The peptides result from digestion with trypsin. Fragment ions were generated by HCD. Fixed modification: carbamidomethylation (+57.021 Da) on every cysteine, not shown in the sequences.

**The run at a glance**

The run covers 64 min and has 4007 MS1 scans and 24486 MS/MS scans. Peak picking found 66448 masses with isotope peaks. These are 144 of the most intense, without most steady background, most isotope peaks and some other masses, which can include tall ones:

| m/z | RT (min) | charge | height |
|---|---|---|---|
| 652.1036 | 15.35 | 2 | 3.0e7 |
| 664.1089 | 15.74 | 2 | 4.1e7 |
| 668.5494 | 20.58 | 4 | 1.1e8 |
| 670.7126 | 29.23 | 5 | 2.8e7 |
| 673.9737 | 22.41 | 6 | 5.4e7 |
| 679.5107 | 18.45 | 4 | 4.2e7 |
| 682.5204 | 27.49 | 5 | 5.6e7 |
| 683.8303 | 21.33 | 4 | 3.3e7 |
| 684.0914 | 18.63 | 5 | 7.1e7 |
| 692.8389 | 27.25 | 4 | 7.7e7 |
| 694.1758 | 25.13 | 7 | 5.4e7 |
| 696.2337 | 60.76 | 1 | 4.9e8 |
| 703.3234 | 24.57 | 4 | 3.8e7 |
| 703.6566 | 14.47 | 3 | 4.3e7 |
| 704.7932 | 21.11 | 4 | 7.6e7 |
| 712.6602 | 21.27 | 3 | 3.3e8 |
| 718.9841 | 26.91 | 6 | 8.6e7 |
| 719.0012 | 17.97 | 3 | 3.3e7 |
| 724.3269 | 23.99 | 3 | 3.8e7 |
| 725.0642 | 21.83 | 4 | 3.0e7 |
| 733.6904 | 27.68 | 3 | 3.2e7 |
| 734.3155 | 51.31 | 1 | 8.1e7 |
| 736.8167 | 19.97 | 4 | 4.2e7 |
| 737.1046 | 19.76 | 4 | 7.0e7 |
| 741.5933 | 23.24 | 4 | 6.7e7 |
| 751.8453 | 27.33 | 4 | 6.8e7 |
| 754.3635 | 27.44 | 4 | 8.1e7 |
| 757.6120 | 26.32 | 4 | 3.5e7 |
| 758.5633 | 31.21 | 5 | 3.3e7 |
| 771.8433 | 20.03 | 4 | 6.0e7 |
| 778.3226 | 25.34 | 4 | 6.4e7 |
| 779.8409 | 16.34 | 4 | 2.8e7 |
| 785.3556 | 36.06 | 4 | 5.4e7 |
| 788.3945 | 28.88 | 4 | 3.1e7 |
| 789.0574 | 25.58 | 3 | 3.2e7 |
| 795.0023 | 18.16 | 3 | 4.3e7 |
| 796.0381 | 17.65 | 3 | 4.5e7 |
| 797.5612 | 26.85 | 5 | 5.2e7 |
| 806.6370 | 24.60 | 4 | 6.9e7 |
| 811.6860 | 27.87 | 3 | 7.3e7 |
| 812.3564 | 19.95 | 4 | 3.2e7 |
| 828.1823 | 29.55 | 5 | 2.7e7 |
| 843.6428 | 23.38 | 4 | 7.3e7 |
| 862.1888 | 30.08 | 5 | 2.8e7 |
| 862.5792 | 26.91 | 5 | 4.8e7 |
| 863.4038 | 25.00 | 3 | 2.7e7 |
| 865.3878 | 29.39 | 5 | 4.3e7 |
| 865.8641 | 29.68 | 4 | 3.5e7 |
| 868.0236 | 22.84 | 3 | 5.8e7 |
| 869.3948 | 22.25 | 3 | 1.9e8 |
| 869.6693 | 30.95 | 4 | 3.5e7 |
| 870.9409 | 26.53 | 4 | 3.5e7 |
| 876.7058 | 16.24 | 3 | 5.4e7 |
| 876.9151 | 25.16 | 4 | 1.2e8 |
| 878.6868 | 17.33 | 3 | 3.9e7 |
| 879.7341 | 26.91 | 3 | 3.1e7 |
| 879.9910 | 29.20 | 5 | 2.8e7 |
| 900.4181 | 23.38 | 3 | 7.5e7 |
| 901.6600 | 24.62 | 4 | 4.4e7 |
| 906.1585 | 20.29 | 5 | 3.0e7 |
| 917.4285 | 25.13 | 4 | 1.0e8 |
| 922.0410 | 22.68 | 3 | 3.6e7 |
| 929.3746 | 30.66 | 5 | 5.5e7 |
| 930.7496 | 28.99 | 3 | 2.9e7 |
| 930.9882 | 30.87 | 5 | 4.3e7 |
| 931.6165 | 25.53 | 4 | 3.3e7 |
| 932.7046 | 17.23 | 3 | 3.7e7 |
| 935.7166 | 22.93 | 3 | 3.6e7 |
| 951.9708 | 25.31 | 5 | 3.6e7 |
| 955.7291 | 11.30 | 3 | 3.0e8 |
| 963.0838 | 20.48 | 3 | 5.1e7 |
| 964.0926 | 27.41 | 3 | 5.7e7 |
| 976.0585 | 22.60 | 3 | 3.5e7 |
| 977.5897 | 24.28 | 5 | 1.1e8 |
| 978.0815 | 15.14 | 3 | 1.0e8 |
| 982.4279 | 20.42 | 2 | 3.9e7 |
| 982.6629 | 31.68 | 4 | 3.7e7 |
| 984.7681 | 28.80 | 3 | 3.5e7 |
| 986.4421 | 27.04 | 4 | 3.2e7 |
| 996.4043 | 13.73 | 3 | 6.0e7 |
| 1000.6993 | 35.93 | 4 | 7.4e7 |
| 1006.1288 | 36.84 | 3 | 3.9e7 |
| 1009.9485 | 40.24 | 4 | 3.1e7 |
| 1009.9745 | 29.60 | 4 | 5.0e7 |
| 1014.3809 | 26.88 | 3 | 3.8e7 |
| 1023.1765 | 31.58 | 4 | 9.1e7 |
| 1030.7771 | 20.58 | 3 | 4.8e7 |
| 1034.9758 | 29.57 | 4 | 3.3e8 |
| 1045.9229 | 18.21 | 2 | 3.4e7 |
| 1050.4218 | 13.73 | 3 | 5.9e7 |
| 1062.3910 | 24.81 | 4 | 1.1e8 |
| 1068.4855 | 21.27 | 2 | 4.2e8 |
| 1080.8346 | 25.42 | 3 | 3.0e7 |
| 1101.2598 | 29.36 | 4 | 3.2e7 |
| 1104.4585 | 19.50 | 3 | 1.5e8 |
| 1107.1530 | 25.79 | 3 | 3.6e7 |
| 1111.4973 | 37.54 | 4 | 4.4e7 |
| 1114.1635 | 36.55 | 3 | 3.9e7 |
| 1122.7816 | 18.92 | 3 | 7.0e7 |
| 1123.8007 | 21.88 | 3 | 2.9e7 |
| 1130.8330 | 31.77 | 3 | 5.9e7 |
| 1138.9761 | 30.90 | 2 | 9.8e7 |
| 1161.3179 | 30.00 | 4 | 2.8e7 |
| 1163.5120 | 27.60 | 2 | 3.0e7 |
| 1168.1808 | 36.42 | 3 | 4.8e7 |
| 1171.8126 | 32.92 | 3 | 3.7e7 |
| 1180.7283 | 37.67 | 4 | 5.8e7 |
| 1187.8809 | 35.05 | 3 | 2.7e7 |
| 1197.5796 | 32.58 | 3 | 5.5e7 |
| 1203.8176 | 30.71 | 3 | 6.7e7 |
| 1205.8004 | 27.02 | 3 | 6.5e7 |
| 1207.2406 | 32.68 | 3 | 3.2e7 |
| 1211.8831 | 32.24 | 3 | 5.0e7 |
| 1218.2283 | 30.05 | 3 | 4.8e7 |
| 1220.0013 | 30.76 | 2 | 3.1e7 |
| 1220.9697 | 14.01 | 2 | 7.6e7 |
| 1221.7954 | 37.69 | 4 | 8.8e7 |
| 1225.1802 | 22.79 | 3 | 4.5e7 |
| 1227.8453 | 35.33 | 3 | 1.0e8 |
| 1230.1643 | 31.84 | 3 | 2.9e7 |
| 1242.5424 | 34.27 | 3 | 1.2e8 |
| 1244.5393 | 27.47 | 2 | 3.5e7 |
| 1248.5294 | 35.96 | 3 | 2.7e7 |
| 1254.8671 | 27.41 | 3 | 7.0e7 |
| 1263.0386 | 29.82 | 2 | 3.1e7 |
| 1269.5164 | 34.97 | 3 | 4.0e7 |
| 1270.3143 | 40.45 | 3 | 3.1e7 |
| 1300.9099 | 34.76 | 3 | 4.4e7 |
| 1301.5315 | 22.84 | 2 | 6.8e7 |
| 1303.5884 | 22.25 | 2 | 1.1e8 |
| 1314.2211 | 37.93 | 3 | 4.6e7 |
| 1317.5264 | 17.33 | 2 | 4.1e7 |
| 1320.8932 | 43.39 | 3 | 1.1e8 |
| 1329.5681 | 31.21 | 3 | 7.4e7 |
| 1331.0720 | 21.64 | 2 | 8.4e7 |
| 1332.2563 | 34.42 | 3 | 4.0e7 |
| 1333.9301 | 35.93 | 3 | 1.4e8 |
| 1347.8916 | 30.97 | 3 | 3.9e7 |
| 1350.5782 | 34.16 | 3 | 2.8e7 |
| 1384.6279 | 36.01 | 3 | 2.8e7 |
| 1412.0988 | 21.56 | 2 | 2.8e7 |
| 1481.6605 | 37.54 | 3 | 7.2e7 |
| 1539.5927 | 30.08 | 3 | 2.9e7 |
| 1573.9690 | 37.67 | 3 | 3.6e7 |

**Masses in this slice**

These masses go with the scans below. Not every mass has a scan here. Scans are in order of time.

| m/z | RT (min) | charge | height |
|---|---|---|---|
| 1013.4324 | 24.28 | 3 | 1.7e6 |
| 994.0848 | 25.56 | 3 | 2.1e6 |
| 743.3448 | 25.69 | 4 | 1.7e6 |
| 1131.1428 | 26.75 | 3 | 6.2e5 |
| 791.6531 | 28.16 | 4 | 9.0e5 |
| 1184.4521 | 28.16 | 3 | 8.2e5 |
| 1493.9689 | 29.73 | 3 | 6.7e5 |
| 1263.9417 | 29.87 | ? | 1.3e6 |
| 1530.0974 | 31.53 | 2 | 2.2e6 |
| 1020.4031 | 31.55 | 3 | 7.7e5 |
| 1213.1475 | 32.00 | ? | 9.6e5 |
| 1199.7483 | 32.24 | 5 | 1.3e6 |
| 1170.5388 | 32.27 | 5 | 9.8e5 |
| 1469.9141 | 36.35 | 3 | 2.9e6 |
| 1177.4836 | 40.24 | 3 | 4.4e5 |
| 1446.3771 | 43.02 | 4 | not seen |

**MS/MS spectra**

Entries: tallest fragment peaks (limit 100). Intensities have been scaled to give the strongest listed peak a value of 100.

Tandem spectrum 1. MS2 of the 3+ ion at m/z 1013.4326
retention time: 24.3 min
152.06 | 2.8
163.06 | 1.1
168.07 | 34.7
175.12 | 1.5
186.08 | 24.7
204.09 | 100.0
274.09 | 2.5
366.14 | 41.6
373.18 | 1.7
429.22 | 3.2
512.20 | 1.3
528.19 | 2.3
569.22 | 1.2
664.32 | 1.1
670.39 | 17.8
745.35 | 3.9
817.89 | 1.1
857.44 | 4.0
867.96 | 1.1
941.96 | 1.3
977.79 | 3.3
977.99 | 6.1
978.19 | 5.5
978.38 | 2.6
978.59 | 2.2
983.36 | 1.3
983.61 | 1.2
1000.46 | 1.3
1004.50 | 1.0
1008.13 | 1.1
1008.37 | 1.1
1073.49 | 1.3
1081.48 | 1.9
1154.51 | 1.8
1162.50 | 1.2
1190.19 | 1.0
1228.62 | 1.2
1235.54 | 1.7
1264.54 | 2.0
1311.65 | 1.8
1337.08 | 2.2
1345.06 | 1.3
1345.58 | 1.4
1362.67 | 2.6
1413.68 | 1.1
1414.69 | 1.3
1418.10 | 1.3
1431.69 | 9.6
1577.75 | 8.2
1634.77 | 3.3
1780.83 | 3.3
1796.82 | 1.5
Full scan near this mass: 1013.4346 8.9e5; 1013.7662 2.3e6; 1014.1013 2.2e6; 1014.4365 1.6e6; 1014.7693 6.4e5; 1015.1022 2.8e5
Matched peaks: 175.12 [y1 +R], 670.39 [y6], 168.07 [ox HexNAc-2H2O], 186.08 [ox HexNAc-H2O], 204.09 [ox HexNAc], 366.14 [ox HexHexNAc], 512.20 [ox HexHexNAcFuc], 528.19 [ox Hex2HexNAc], 817.89 [Y2(2+)], 1228.62 [Y0], 1431.69 [Y1], 1577.75 [Y1+Fuc], 1634.77 [Y2], 1780.83 [Y2+Fuc], 1796.82 [Y3]
Putative peptide: EN[Glycan:HexNAc5Hex4Fuc1]ISDPTSPLR
Certainty: high, 90%
Could also be: none found

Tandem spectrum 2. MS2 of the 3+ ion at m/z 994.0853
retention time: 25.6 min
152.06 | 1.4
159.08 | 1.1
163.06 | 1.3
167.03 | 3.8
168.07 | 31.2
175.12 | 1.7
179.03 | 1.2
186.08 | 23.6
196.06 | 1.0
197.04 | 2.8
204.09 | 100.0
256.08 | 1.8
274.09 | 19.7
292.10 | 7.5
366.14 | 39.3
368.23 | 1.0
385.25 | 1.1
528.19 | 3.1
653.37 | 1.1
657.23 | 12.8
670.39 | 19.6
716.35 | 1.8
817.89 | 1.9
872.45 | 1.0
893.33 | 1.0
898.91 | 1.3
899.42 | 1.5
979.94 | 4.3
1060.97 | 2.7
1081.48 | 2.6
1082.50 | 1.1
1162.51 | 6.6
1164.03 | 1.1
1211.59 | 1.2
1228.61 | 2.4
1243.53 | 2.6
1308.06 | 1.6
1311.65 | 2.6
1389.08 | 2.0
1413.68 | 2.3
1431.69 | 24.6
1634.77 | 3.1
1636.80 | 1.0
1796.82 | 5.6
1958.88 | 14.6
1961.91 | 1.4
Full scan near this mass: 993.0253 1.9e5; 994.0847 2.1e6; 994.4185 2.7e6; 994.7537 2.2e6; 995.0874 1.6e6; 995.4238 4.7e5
Matched peaks: 175.12 [y1 +R], 385.25 [y3 +PL], 670.39 [y6 +PTS], 872.45 [y8 +SD], 368.23 [y3-NH3], 653.37 [y6-NH3], 168.07 [ox HexNAc-2H2O], 186.08 [ox HexNAc-H2O], 204.09 [ox HexNAc], 274.09 [ox NeuAc-H2O], 292.10 [ox NeuAc], 366.14 [ox HexHexNAc], 528.19 [ox Hex2HexNAc], 657.23 [ox HexHexNAcNeuAc], 716.35 [Y1(2+)], 817.89 [Y2(2+)], 898.91 [Y3(2+)], 979.94 [Y4(2+)], 1060.97 [Y5(2+)], 1228.61 [Y0], 1431.69 [Y1], 1634.77 [Y2], 1796.82 [Y3], 1958.88 [Y4], 899.42 [Y3(2+) M+1]
Putative peptide: EN[Glycan:HexNAc4Hex4NeuAc1]ISDPTSPLR
Certainty: high, 90%
Could also be: none found

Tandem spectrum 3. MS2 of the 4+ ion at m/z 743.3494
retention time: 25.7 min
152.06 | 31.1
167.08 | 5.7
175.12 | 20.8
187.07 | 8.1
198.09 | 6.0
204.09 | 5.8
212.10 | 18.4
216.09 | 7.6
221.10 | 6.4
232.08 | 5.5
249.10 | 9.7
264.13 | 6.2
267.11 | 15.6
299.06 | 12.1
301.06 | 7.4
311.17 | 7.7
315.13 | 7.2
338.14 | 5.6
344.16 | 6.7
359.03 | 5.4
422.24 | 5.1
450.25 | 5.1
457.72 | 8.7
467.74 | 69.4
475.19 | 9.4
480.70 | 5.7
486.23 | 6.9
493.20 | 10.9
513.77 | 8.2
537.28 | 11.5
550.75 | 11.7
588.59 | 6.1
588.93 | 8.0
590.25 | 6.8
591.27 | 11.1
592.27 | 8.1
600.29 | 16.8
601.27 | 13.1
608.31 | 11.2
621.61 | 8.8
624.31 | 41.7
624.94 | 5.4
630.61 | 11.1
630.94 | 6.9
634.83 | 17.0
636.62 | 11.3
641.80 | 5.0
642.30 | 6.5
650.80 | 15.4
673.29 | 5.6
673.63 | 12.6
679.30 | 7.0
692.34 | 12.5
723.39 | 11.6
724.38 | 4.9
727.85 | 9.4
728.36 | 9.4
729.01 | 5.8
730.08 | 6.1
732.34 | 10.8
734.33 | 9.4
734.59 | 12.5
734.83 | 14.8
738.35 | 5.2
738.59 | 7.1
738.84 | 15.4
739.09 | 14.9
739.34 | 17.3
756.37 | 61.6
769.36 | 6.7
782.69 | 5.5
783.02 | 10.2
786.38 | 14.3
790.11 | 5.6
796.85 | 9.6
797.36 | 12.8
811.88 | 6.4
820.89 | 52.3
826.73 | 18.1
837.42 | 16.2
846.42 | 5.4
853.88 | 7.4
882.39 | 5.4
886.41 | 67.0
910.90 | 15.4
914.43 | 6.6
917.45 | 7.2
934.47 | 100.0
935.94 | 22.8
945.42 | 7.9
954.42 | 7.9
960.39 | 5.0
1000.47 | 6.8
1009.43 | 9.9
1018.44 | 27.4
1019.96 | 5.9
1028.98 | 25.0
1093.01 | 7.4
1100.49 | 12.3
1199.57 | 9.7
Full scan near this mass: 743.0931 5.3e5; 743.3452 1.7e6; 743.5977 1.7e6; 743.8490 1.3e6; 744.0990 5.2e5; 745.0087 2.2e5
Matched peaks: 175.12 [y1 +R], 513.77 [y10(2+)], 634.83 [y12(2+) +NQ], 692.34 [y13(2+) +D], 727.85 [y14(2+) +A], 756.37 [y15(2+) +G], 820.89 [y16(2+) +E], 886.41 [y17(2+) +M], 591.27 [y17(3+)], 935.94 [y18(2+) +V], 1000.47 [y19(2+) +E], 1028.98 [y20(2+) +G], 1093.01 [y21(2+) +Q], 729.01 [y21(3+)], 826.73 [y24(3+) +PPV], 493.20 [b4], 590.25 [b5 +P], 786.38 [b7 +PV], 914.43 [b8 +Q], 1100.49 [b10 +GE], 1199.57 [b11 +V], 811.88 [y16-H2O(2+)], 1019.96 [y20-H2O(2+)], 475.19 [b4-H2O], 769.36 [b7-NH3], 264.13 [a2], 738.84 [prec-H2O(4+)], 739.09 [prec-NH3(4+)], 315.13 [int. QGE], 422.24 [int. PPVQ], 728.36 [y14(2+) M+1], 739.34 [prec-NH3(4+) M+1]
Putative peptide: QYSNPPVQGEVMEGADNQGAGEQGRPVR
Certainty: very high, 99%
Could also be: none found

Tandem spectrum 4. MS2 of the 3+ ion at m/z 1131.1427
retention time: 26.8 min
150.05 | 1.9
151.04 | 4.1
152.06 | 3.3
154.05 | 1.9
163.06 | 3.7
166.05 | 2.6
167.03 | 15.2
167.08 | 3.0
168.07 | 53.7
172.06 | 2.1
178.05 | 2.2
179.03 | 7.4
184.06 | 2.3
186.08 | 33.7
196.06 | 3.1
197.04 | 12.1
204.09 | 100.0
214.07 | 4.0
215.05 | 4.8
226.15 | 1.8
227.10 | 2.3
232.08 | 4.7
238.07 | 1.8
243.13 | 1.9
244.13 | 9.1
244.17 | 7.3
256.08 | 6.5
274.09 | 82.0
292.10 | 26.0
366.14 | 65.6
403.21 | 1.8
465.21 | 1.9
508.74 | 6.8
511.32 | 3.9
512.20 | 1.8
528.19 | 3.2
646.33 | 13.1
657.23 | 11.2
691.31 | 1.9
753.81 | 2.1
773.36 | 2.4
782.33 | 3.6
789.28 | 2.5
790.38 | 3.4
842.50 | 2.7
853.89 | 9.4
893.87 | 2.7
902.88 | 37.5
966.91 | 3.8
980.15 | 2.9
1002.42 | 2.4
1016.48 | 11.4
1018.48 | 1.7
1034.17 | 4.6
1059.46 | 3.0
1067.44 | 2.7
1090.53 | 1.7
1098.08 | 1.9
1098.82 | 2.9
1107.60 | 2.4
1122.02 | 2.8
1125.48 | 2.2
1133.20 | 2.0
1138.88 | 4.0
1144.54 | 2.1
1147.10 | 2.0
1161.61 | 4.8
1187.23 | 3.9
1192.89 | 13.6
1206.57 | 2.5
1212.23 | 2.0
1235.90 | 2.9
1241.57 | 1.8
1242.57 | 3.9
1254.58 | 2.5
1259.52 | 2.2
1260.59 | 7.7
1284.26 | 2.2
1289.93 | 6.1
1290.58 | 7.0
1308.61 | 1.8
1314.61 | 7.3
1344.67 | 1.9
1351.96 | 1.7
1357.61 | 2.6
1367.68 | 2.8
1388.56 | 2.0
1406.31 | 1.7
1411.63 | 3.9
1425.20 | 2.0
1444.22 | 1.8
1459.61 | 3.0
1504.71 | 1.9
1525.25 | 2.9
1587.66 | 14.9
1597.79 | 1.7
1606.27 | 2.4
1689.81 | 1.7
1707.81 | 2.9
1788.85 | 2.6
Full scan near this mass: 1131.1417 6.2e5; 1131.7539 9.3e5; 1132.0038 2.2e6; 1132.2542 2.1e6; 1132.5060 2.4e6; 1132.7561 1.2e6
Matched peaks: 244.13 [y2 +PQ], 646.33 [y6], 790.38 [y8 +GS], 1016.48 [y10 +PE], 508.74 [y10(2+)], 1242.57 [y12 +PE], 753.81 [y14(2+) +PS[Phospho]], 782.33 [y15(2+) +G], 902.88 [y18(2+) +PGS], 966.91 [y19(2+) +Q], 1002.42 [y20(2+) +A], 243.13 [b2 +LE], 1259.52 [b12], 1388.56 [b13 +E], 1459.61 [b14 +A], 1587.66 [b15 +Q], 227.10 [y2-NH3], 773.36 [y8-NH3], 853.89 [y18-H3PO4(2+)], 893.87 [y18-H2O(2+)], 1125.48 [prec-NH3(3+)]
Putative peptide: LEEGVASDEEAEEAQPGSGPS[Phospho]PEPEGSPPAHPQ
Certainty: high, 85%
Could also be: something else [very low, 15%]

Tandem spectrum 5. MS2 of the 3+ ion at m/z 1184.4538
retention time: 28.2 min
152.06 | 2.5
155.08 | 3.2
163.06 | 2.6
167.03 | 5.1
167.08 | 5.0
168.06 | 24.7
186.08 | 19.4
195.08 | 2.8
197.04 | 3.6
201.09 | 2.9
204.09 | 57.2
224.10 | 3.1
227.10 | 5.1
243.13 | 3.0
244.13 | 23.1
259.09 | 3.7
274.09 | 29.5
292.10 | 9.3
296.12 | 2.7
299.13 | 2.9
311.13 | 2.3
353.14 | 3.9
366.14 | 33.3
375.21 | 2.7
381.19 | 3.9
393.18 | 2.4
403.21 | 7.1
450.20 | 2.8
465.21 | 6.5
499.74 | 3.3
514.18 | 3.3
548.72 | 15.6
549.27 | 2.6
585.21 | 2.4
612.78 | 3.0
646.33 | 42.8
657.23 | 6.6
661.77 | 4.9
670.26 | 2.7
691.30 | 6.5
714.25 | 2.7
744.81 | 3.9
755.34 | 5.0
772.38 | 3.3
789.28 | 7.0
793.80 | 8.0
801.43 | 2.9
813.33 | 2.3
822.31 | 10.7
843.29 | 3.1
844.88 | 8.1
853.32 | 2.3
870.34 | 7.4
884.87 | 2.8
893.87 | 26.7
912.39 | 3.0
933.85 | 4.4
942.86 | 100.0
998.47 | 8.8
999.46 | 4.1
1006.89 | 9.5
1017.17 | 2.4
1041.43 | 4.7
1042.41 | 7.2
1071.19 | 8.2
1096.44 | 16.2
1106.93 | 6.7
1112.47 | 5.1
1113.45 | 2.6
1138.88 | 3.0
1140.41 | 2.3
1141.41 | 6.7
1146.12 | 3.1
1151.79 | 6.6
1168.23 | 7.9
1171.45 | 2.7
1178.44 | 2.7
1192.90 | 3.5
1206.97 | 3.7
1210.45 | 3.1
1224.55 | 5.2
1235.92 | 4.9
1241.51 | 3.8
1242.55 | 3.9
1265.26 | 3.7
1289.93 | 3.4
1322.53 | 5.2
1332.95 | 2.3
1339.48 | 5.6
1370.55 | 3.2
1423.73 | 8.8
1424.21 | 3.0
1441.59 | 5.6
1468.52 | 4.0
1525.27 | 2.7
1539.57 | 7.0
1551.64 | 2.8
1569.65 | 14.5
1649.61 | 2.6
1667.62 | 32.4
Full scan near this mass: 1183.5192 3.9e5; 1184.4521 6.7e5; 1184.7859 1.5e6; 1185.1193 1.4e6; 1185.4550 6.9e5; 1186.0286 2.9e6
Relative to scan 4, this peptide measures about 159.93 Da heavier. Shared peaks include scan 4's b2, y2 and y6.
Matched peaks: 244.13 [y2 +PQ], 381.19 [y3 +H], 549.27 [y5 +PA], 646.33 [y6 +P], 813.33 [y7 +S[Phospho]], 870.34 [y8 +G], 1096.44 [y10 +PE], 548.72 [y10(2+)], 1322.53 [y12 +PE], 661.77 [y12(2+)], 793.80 [y14(2+) +PS[Phospho]], 822.31 [y15(2+) +G], 942.86 [y18(2+) +PGS], 1006.89 [y19(2+) +Q], 1042.41 [y20(2+) +A], 1106.93 [y21(2+) +E], 1171.45 [y22(2+) +E], 1206.97 [y23(2+) +A], 243.13 [b2 +LE], 1210.45 [b11], 1339.48 [b12 +E], 1468.52 [b13 +E], 1539.57 [b14 +A], 1667.62 [b15 +Q], 227.10 [y2-NH3], 853.32 [y8-NH3], 998.47 [y10-H3PO4], 499.74 [y10-H3PO4(2+)], 1224.55 [y12-H3PO4], 612.78 [y12-H3PO4(2+)], 744.81 [y14-H3PO4(2+)], 893.87 [y18-H3PO4(2+)], 933.85 [y18-H2O(2+)], 912.39 [b9-H3PO4], 1041.43 [b10-H3PO4], 1112.47 [b11-H3PO4], 1241.51 [b12-H3PO4], 1370.55 [b13-H3PO4], 1441.59 [b14-H3PO4], 1569.65 [b15-H3PO4], 1649.61 [b15-H2O], 1151.79 [prec-H3PO4(3+)], 1178.44 [prec-H2O(3+)], 155.08 [int. PG], 201.09 [int. EA], 259.09 [int. EE], 299.13 [int. PGSG], 403.21 [int. PPAH]
Putative peptide: LEEGVAS[Phospho]DEEAEEAQPGSGPS[Phospho]PEPEGS[Phospho]PPAHPQ
Certainty: moderate, 80%
Could also be: something else [very low, 20%]

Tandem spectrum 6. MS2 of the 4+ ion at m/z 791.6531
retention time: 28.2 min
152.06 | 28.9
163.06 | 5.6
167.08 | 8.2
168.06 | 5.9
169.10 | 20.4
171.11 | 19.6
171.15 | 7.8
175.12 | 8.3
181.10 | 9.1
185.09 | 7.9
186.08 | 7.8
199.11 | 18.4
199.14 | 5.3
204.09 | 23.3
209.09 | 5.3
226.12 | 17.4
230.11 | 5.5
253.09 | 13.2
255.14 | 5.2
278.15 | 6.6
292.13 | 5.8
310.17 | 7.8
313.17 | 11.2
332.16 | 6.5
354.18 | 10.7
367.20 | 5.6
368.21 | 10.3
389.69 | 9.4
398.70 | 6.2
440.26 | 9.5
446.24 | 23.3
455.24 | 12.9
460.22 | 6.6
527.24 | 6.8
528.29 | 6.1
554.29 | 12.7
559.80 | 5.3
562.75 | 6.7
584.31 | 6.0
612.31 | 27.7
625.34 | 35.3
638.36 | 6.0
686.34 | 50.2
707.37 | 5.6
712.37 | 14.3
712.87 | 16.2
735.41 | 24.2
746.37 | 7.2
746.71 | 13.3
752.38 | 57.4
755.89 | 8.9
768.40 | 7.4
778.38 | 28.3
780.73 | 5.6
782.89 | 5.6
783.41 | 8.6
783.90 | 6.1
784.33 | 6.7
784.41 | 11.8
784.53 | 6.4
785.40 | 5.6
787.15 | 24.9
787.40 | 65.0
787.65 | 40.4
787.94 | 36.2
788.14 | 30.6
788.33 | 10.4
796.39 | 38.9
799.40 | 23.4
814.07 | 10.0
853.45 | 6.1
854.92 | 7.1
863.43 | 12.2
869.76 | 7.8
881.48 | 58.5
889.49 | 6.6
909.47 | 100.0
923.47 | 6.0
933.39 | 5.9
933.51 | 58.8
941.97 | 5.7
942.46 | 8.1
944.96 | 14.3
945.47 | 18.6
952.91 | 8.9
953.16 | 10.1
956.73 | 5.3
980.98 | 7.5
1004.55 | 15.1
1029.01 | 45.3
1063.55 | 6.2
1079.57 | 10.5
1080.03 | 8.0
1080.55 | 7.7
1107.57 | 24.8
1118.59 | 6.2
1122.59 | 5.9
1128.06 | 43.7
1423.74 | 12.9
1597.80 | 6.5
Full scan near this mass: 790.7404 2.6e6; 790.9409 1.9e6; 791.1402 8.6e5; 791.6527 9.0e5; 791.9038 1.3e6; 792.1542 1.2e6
Matched peaks: 175.12 [y1 +R], 440.26 [y4 +PAP], 638.36 [y6 +PT], 735.41 [y7 +P], 368.21 [y7(2+)], 933.51 [y9 +PT], 1004.55 [y10 +A], 1423.74 [y15], 712.37 [y15(2+)], 755.89 [y16(2+) +S], 1597.80 [y17 +S], 799.40 [y17(2+)], 863.43 [y18(2+) +Q], 944.96 [y19(2+) +Y], 1029.01 [y21(2+) +PA], 686.34 [y21(3+)], 1128.06 [y23(2+) +PT], 752.38 [y23(3+)], 612.31 [b6], 796.39 [b8 +PS], 398.70 [b8(2+)], 909.47 [b9 +I], 455.24 [b9(2+)], 1107.57 [b11 +PT], 554.29 [b11(2+)], 783.90 [b15(2+)], 255.14 [y2-NH3], 854.92 [y18-NH3(2+)], 778.38 [b8-H2O], 389.69 [b8-H2O(2+)], 446.24 [b9-H2O(2+)], 584.31 [a6], 768.40 [a8], 881.48 [a9], 787.15 [prec-H2O(4+)], 787.40 [prec-NH3(4+)], 167.08 [int. PS-H2O], 169.10 [int. AP], 171.11 [int. PT-CO], 181.10 [int. PT-H2O], 185.09 [int. PS], 199.11 [int. PT], 226.12 [int. PAG], 292.13 [int. YQ], 332.16 [int. PAY], 367.20 [int. PTPA], 460.22 [int. PAYQ], 712.87 [y15(2+) M+1], 787.65 [prec-NH3(4+) M+1], 945.47 [y19(2+) M+1]
Putative peptide: AREPSAPSIPTPAYQSSPAGGHAPTPPTPAPR
Certainty: high, 90%
Could also be: none found

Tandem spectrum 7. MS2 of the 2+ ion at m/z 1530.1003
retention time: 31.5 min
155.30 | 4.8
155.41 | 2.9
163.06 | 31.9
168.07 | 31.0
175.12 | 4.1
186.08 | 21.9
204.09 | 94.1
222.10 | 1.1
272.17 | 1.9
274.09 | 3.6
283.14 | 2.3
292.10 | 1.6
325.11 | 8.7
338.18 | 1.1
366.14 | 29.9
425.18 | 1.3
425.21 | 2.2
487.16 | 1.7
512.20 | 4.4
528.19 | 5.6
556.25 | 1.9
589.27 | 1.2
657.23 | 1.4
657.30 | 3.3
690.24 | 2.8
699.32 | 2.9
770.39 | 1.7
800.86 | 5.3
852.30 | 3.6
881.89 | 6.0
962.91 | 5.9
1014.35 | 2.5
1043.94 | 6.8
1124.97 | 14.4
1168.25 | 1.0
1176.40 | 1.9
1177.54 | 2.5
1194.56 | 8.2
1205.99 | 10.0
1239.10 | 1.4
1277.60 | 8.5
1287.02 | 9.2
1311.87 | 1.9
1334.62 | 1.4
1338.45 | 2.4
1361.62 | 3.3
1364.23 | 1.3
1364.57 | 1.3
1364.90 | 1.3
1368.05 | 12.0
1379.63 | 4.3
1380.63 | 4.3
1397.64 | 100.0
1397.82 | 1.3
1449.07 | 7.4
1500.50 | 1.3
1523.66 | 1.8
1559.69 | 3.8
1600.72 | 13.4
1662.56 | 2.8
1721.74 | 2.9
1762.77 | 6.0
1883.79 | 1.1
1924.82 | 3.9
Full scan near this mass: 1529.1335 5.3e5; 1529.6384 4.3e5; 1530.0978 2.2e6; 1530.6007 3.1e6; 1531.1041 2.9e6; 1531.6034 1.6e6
Matched peaks: 175.12 [y1 +R], 338.18 [y2 +Y], 425.21 [y3 +S], 556.25 [y4 +M], 657.30 [y5 +T], 770.39 [y6 +L], 425.18 [b3 +YFN], 283.14 [a2], 168.07 [ox HexNAc-2H2O], 186.08 [ox HexNAc-H2O], 204.09 [ox HexNAc], 366.14 [ox HexHexNAc], 528.19 [ox Hex2HexNAc], 699.32 [Y1(2+)], 800.86 [Y2(2+)], 881.89 [Y3(2+)], 962.91 [Y4(2+)], 1043.94 [Y5(2+)], 1194.56 [Y0], 1397.64 [Y1], 1600.72 [Y2], 1762.77 [Y3], 1924.82 [Y4]
Putative peptide: YFNLTMSYR with an N-glycan of about 1865 Da, composition not settled
Certainty: high, 90%
Could also be: none found

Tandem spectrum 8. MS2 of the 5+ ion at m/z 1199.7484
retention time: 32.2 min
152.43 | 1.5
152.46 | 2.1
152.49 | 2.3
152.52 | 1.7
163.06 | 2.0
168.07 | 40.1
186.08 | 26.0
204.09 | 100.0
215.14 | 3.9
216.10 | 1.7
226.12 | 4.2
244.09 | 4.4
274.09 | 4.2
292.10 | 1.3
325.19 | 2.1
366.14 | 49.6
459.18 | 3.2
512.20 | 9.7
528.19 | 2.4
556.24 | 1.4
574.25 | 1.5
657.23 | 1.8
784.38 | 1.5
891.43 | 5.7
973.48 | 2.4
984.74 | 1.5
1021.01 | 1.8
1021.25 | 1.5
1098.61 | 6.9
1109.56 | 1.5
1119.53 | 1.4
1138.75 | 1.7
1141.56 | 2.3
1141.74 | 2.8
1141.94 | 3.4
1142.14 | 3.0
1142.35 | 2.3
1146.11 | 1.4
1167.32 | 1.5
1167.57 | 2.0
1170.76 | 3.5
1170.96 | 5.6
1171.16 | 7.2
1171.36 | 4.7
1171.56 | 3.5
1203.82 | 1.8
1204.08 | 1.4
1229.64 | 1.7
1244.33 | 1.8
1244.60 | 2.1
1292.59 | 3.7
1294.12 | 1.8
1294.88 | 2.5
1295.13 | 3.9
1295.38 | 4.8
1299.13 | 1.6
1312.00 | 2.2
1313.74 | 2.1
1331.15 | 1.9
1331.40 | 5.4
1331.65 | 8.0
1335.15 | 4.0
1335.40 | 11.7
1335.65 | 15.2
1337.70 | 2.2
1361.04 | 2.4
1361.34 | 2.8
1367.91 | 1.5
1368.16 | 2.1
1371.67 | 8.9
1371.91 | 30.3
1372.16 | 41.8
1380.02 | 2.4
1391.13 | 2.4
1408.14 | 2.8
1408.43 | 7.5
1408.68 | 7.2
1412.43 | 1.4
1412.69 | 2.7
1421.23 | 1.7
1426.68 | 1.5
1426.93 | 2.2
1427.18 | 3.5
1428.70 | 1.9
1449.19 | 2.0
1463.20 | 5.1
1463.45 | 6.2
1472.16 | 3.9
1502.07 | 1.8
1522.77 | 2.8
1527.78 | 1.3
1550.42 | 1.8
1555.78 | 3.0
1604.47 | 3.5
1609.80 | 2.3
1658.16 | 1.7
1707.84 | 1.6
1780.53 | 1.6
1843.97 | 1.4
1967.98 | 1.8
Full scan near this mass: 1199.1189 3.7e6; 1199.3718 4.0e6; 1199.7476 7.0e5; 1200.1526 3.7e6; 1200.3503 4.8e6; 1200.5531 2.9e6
Matched peaks: none
Putative peptide: no reliable match

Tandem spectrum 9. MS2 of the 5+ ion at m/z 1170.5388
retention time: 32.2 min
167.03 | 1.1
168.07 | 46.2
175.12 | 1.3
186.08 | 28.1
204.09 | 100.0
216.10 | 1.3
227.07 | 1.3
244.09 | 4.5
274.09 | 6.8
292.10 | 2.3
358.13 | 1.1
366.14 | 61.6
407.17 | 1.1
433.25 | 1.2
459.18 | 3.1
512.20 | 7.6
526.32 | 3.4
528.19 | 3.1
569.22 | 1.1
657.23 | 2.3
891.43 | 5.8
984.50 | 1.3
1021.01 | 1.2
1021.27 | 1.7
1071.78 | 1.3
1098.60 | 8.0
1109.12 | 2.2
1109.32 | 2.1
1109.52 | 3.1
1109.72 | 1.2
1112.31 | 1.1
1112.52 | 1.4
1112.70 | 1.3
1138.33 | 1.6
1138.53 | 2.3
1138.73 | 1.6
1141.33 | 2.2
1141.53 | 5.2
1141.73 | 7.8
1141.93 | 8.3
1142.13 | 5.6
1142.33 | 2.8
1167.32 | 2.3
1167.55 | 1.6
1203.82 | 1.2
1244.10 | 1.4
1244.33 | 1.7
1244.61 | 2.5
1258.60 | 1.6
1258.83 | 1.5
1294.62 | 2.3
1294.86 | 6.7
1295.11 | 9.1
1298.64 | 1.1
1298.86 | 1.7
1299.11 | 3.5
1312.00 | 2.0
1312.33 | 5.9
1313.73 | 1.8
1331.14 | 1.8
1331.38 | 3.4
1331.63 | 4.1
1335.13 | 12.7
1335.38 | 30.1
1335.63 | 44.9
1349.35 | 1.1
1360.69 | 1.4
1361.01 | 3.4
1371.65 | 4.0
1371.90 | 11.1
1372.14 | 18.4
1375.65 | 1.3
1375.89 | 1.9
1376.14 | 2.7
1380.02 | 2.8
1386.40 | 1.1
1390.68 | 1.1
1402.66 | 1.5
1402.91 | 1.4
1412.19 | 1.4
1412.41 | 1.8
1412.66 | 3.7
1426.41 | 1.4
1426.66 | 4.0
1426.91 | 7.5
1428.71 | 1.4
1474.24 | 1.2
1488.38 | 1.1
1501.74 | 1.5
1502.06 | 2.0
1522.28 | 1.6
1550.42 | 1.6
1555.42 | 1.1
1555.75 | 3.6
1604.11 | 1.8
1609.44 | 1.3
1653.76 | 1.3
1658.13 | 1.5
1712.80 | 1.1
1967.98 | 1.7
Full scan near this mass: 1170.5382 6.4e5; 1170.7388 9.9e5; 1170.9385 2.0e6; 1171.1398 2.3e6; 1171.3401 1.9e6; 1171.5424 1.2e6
Matched peaks: 175.12 [y1 +R], 1098.60 [y9], 1313.73 [y11 +SK], 244.09 [b2 +DQ], 358.13 [b3 +N], 459.18 [b4 +T], 891.43 [b8], 227.07 [b2-NH3], 1244.10 [b25-H2O(2+)], 216.10 [a2], 168.07 [ox HexNAc-2H2O], 186.08 [ox HexNAc-H2O], 204.09 [ox HexNAc], 366.14 [ox HexHexNAc], 512.20 [ox HexHexNAcFuc], 528.19 [ox Hex2HexNAc], 1312.00 [Y1(3+)], 1360.69 [Y1+Fuc(3+)], 433.25 [int. PVVH], 1244.61 [b25-H2O(2+) M+1], 1312.33 [Y1(3+) M+1]
Putative peptide: DQNTPVVHPPPTPGSCGHGGVVNISKPSVVQLNWR, glycosylated (about 2118 Da of glycan, composition uncertain)
Certainty: high, 90%
Could also be: none found

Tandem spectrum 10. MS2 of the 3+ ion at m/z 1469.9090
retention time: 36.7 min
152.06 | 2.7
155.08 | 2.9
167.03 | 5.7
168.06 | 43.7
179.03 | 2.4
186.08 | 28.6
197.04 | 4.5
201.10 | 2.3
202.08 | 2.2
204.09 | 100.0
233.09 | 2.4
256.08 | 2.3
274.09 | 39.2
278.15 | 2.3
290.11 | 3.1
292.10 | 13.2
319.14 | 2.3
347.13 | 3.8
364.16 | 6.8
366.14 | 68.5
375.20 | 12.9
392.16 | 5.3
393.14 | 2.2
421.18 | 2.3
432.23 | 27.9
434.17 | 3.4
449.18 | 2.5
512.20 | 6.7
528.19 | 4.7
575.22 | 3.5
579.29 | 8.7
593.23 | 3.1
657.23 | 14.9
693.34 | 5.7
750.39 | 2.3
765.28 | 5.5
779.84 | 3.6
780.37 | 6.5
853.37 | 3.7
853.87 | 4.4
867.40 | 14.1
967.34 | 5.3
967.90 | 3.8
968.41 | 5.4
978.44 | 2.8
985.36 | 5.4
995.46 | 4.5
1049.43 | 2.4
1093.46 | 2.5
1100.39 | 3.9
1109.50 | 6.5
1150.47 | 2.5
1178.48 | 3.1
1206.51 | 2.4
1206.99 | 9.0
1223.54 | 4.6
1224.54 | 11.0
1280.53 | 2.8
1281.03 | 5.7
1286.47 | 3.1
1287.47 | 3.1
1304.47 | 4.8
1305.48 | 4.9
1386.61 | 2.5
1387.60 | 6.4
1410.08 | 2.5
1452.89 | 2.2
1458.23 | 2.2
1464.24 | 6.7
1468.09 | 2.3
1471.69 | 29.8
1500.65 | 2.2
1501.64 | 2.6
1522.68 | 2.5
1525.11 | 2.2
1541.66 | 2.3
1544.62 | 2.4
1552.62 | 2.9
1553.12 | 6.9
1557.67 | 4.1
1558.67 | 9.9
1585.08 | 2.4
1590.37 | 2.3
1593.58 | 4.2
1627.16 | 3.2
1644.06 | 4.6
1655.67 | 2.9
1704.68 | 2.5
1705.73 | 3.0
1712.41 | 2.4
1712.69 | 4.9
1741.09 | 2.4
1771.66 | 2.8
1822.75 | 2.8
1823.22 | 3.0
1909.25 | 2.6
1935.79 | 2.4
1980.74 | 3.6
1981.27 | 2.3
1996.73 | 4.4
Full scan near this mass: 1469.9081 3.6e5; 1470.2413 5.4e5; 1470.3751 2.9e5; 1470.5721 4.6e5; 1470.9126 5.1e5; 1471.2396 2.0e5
Matched peaks: none
Putative peptide: unidentified

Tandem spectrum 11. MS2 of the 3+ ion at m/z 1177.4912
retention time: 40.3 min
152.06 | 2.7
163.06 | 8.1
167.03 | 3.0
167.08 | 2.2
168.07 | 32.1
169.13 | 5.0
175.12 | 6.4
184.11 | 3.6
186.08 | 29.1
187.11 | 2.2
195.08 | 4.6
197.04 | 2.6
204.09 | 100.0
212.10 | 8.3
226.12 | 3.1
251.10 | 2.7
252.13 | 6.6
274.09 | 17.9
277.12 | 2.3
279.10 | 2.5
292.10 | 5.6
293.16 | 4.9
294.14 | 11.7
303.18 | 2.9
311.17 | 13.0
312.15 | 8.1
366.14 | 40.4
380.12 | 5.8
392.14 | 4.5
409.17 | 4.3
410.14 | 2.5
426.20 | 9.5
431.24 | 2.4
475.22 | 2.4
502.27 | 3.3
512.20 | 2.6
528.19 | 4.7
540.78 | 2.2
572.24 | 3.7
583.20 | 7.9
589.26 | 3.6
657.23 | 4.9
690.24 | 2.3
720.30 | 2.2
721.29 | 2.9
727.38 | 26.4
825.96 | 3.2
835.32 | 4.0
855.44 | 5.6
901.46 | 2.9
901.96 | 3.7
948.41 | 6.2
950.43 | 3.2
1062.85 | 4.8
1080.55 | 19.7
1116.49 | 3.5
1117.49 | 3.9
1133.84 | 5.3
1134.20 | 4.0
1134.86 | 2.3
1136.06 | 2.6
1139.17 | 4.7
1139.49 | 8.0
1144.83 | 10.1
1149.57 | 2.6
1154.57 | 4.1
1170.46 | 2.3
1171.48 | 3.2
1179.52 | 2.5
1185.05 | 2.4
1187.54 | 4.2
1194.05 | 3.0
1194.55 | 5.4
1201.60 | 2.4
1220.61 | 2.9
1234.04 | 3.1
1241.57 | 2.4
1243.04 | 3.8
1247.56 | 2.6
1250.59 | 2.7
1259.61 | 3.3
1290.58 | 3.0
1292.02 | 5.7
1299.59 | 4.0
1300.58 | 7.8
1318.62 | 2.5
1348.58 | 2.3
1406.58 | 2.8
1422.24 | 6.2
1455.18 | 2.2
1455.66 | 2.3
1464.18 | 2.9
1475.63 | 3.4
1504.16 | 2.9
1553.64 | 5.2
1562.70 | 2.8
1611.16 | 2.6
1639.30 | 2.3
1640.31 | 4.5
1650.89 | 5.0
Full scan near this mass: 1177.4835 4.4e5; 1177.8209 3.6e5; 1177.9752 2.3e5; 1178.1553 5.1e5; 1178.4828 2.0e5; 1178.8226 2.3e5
Matched peaks: 175.12 [y1 +R], 303.18 [y2 +Q], 431.24 [y3 +Q], 502.27 [y4 +A], 727.38 [y6 +PQ], 855.44 [y7 +Q], 1080.55 [y9 +PQ], 540.78 [y9(2+)], 1292.02 [y22(2+)], 1348.58 [y23(2+) +L], 212.10 [b2 +NP], 311.17 [b3 +V], 426.20 [b4 +D], 589.26 [b5 +Y], 720.30 [b6 +M], 835.32 [b7 +D], 948.41 [b8 +L], 1149.57 [y10-H3PO4], 1220.61 [y11-H3PO4], 1300.58 [y11-H2O], 1243.04 [y22-H3PO4(2+)], 1299.59 [y23-H3PO4(2+)], 195.08 [b2-NH3], 293.16 [b3-H2O], 294.14 [b3-NH3], 409.17 [b4-NH3], 572.24 [b5-NH3], 184.11 [a2], 1144.83 [prec-H3PO4(3+)], 1171.48 [prec-H2O(3+)], 312.15 [int. PVD], 410.14 [int. DYM], 475.22 [int. PVDY]
Putative peptide: NPVDYMDLPFSSS[Phospho]PSRS[Phospho]ATAS[Phospho]PQQPQAQQR
Certainty: very low, 25%
Could also be: NPVDYMDLPFSSS[Phospho]PS[Phospho]RSATAS[Phospho]PQQPQAQQR [very low, 20%]; NPVDYMDLPFS[Phospho]SSPSRS[Phospho]ATAS[Phospho]PQQPQAQQR [very low, 10%]; NPVDYMDLPFSSS[Phospho]PSRSAT[Phospho]AS[Phospho]PQQPQAQQR [very low, 5%]; something else [low, 40%]

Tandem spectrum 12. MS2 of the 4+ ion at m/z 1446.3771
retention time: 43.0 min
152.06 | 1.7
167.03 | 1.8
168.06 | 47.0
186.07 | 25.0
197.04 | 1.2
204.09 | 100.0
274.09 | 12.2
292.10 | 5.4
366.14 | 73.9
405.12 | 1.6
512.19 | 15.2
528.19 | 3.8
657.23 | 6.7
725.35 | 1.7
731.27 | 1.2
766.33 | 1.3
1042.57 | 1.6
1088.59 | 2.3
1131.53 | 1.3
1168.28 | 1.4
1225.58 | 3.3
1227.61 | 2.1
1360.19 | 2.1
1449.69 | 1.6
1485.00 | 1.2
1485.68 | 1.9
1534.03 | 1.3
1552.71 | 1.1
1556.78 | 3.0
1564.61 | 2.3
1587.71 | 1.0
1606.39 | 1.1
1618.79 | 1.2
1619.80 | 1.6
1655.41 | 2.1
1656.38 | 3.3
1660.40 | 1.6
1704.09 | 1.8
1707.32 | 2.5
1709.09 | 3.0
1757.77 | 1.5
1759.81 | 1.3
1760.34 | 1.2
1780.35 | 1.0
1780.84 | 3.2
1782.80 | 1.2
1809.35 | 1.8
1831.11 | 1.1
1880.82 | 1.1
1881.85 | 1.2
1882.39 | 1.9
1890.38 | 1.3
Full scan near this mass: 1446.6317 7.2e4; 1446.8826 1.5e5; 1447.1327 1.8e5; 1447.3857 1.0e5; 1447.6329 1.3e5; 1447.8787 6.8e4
Matched peaks: none
Putative peptide: unknown

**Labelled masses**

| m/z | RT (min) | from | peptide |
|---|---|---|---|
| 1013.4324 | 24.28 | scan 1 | EN[Glycan:HexNAc5Hex4Fuc1]ISDPTSPLR |
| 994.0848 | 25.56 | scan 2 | EN[Glycan:HexNAc4Hex4NeuAc1]ISDPTSPLR |
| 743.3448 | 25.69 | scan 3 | QYSNPPVQGEVMEGADNQGAGEQGRPVR |
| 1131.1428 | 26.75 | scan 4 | LEEGVASDEEAEEAQPGSGPS[Phospho]PEPEGSPPAHPQ |
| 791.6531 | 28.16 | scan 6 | AREPSAPSIPTPAYQSSPAGGHAPTPPTPAPR |
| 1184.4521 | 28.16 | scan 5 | LEEGVAS[Phospho]DEEAEEAQPGSGPS[Phospho]PEPEGS[Phospho]PPAHPQ (uncertain) |
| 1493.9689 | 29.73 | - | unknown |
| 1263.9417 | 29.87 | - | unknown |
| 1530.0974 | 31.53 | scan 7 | YFNLTMSYR, glycosylated (about 1865 Da of glycan, composition uncertain) |
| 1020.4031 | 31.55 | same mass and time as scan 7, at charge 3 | YFNLTMSYR with an N-glycan of about 1865 Da, composition not settled |
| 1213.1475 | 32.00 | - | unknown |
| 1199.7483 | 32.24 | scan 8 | unknown |
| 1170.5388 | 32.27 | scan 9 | DQNTPVVHPPPTPGSCGHGGVVNISKPSVVQLNWR, glycosylated (about 2118 Da of glycan, composition uncertain) |
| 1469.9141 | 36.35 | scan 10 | unknown |
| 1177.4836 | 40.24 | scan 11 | NPVDYMDLPFSSS[Phospho]PSRS[Phospho]ATAS[Phospho]PQQPQAQQR (only a guess) |
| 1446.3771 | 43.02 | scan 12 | unknown |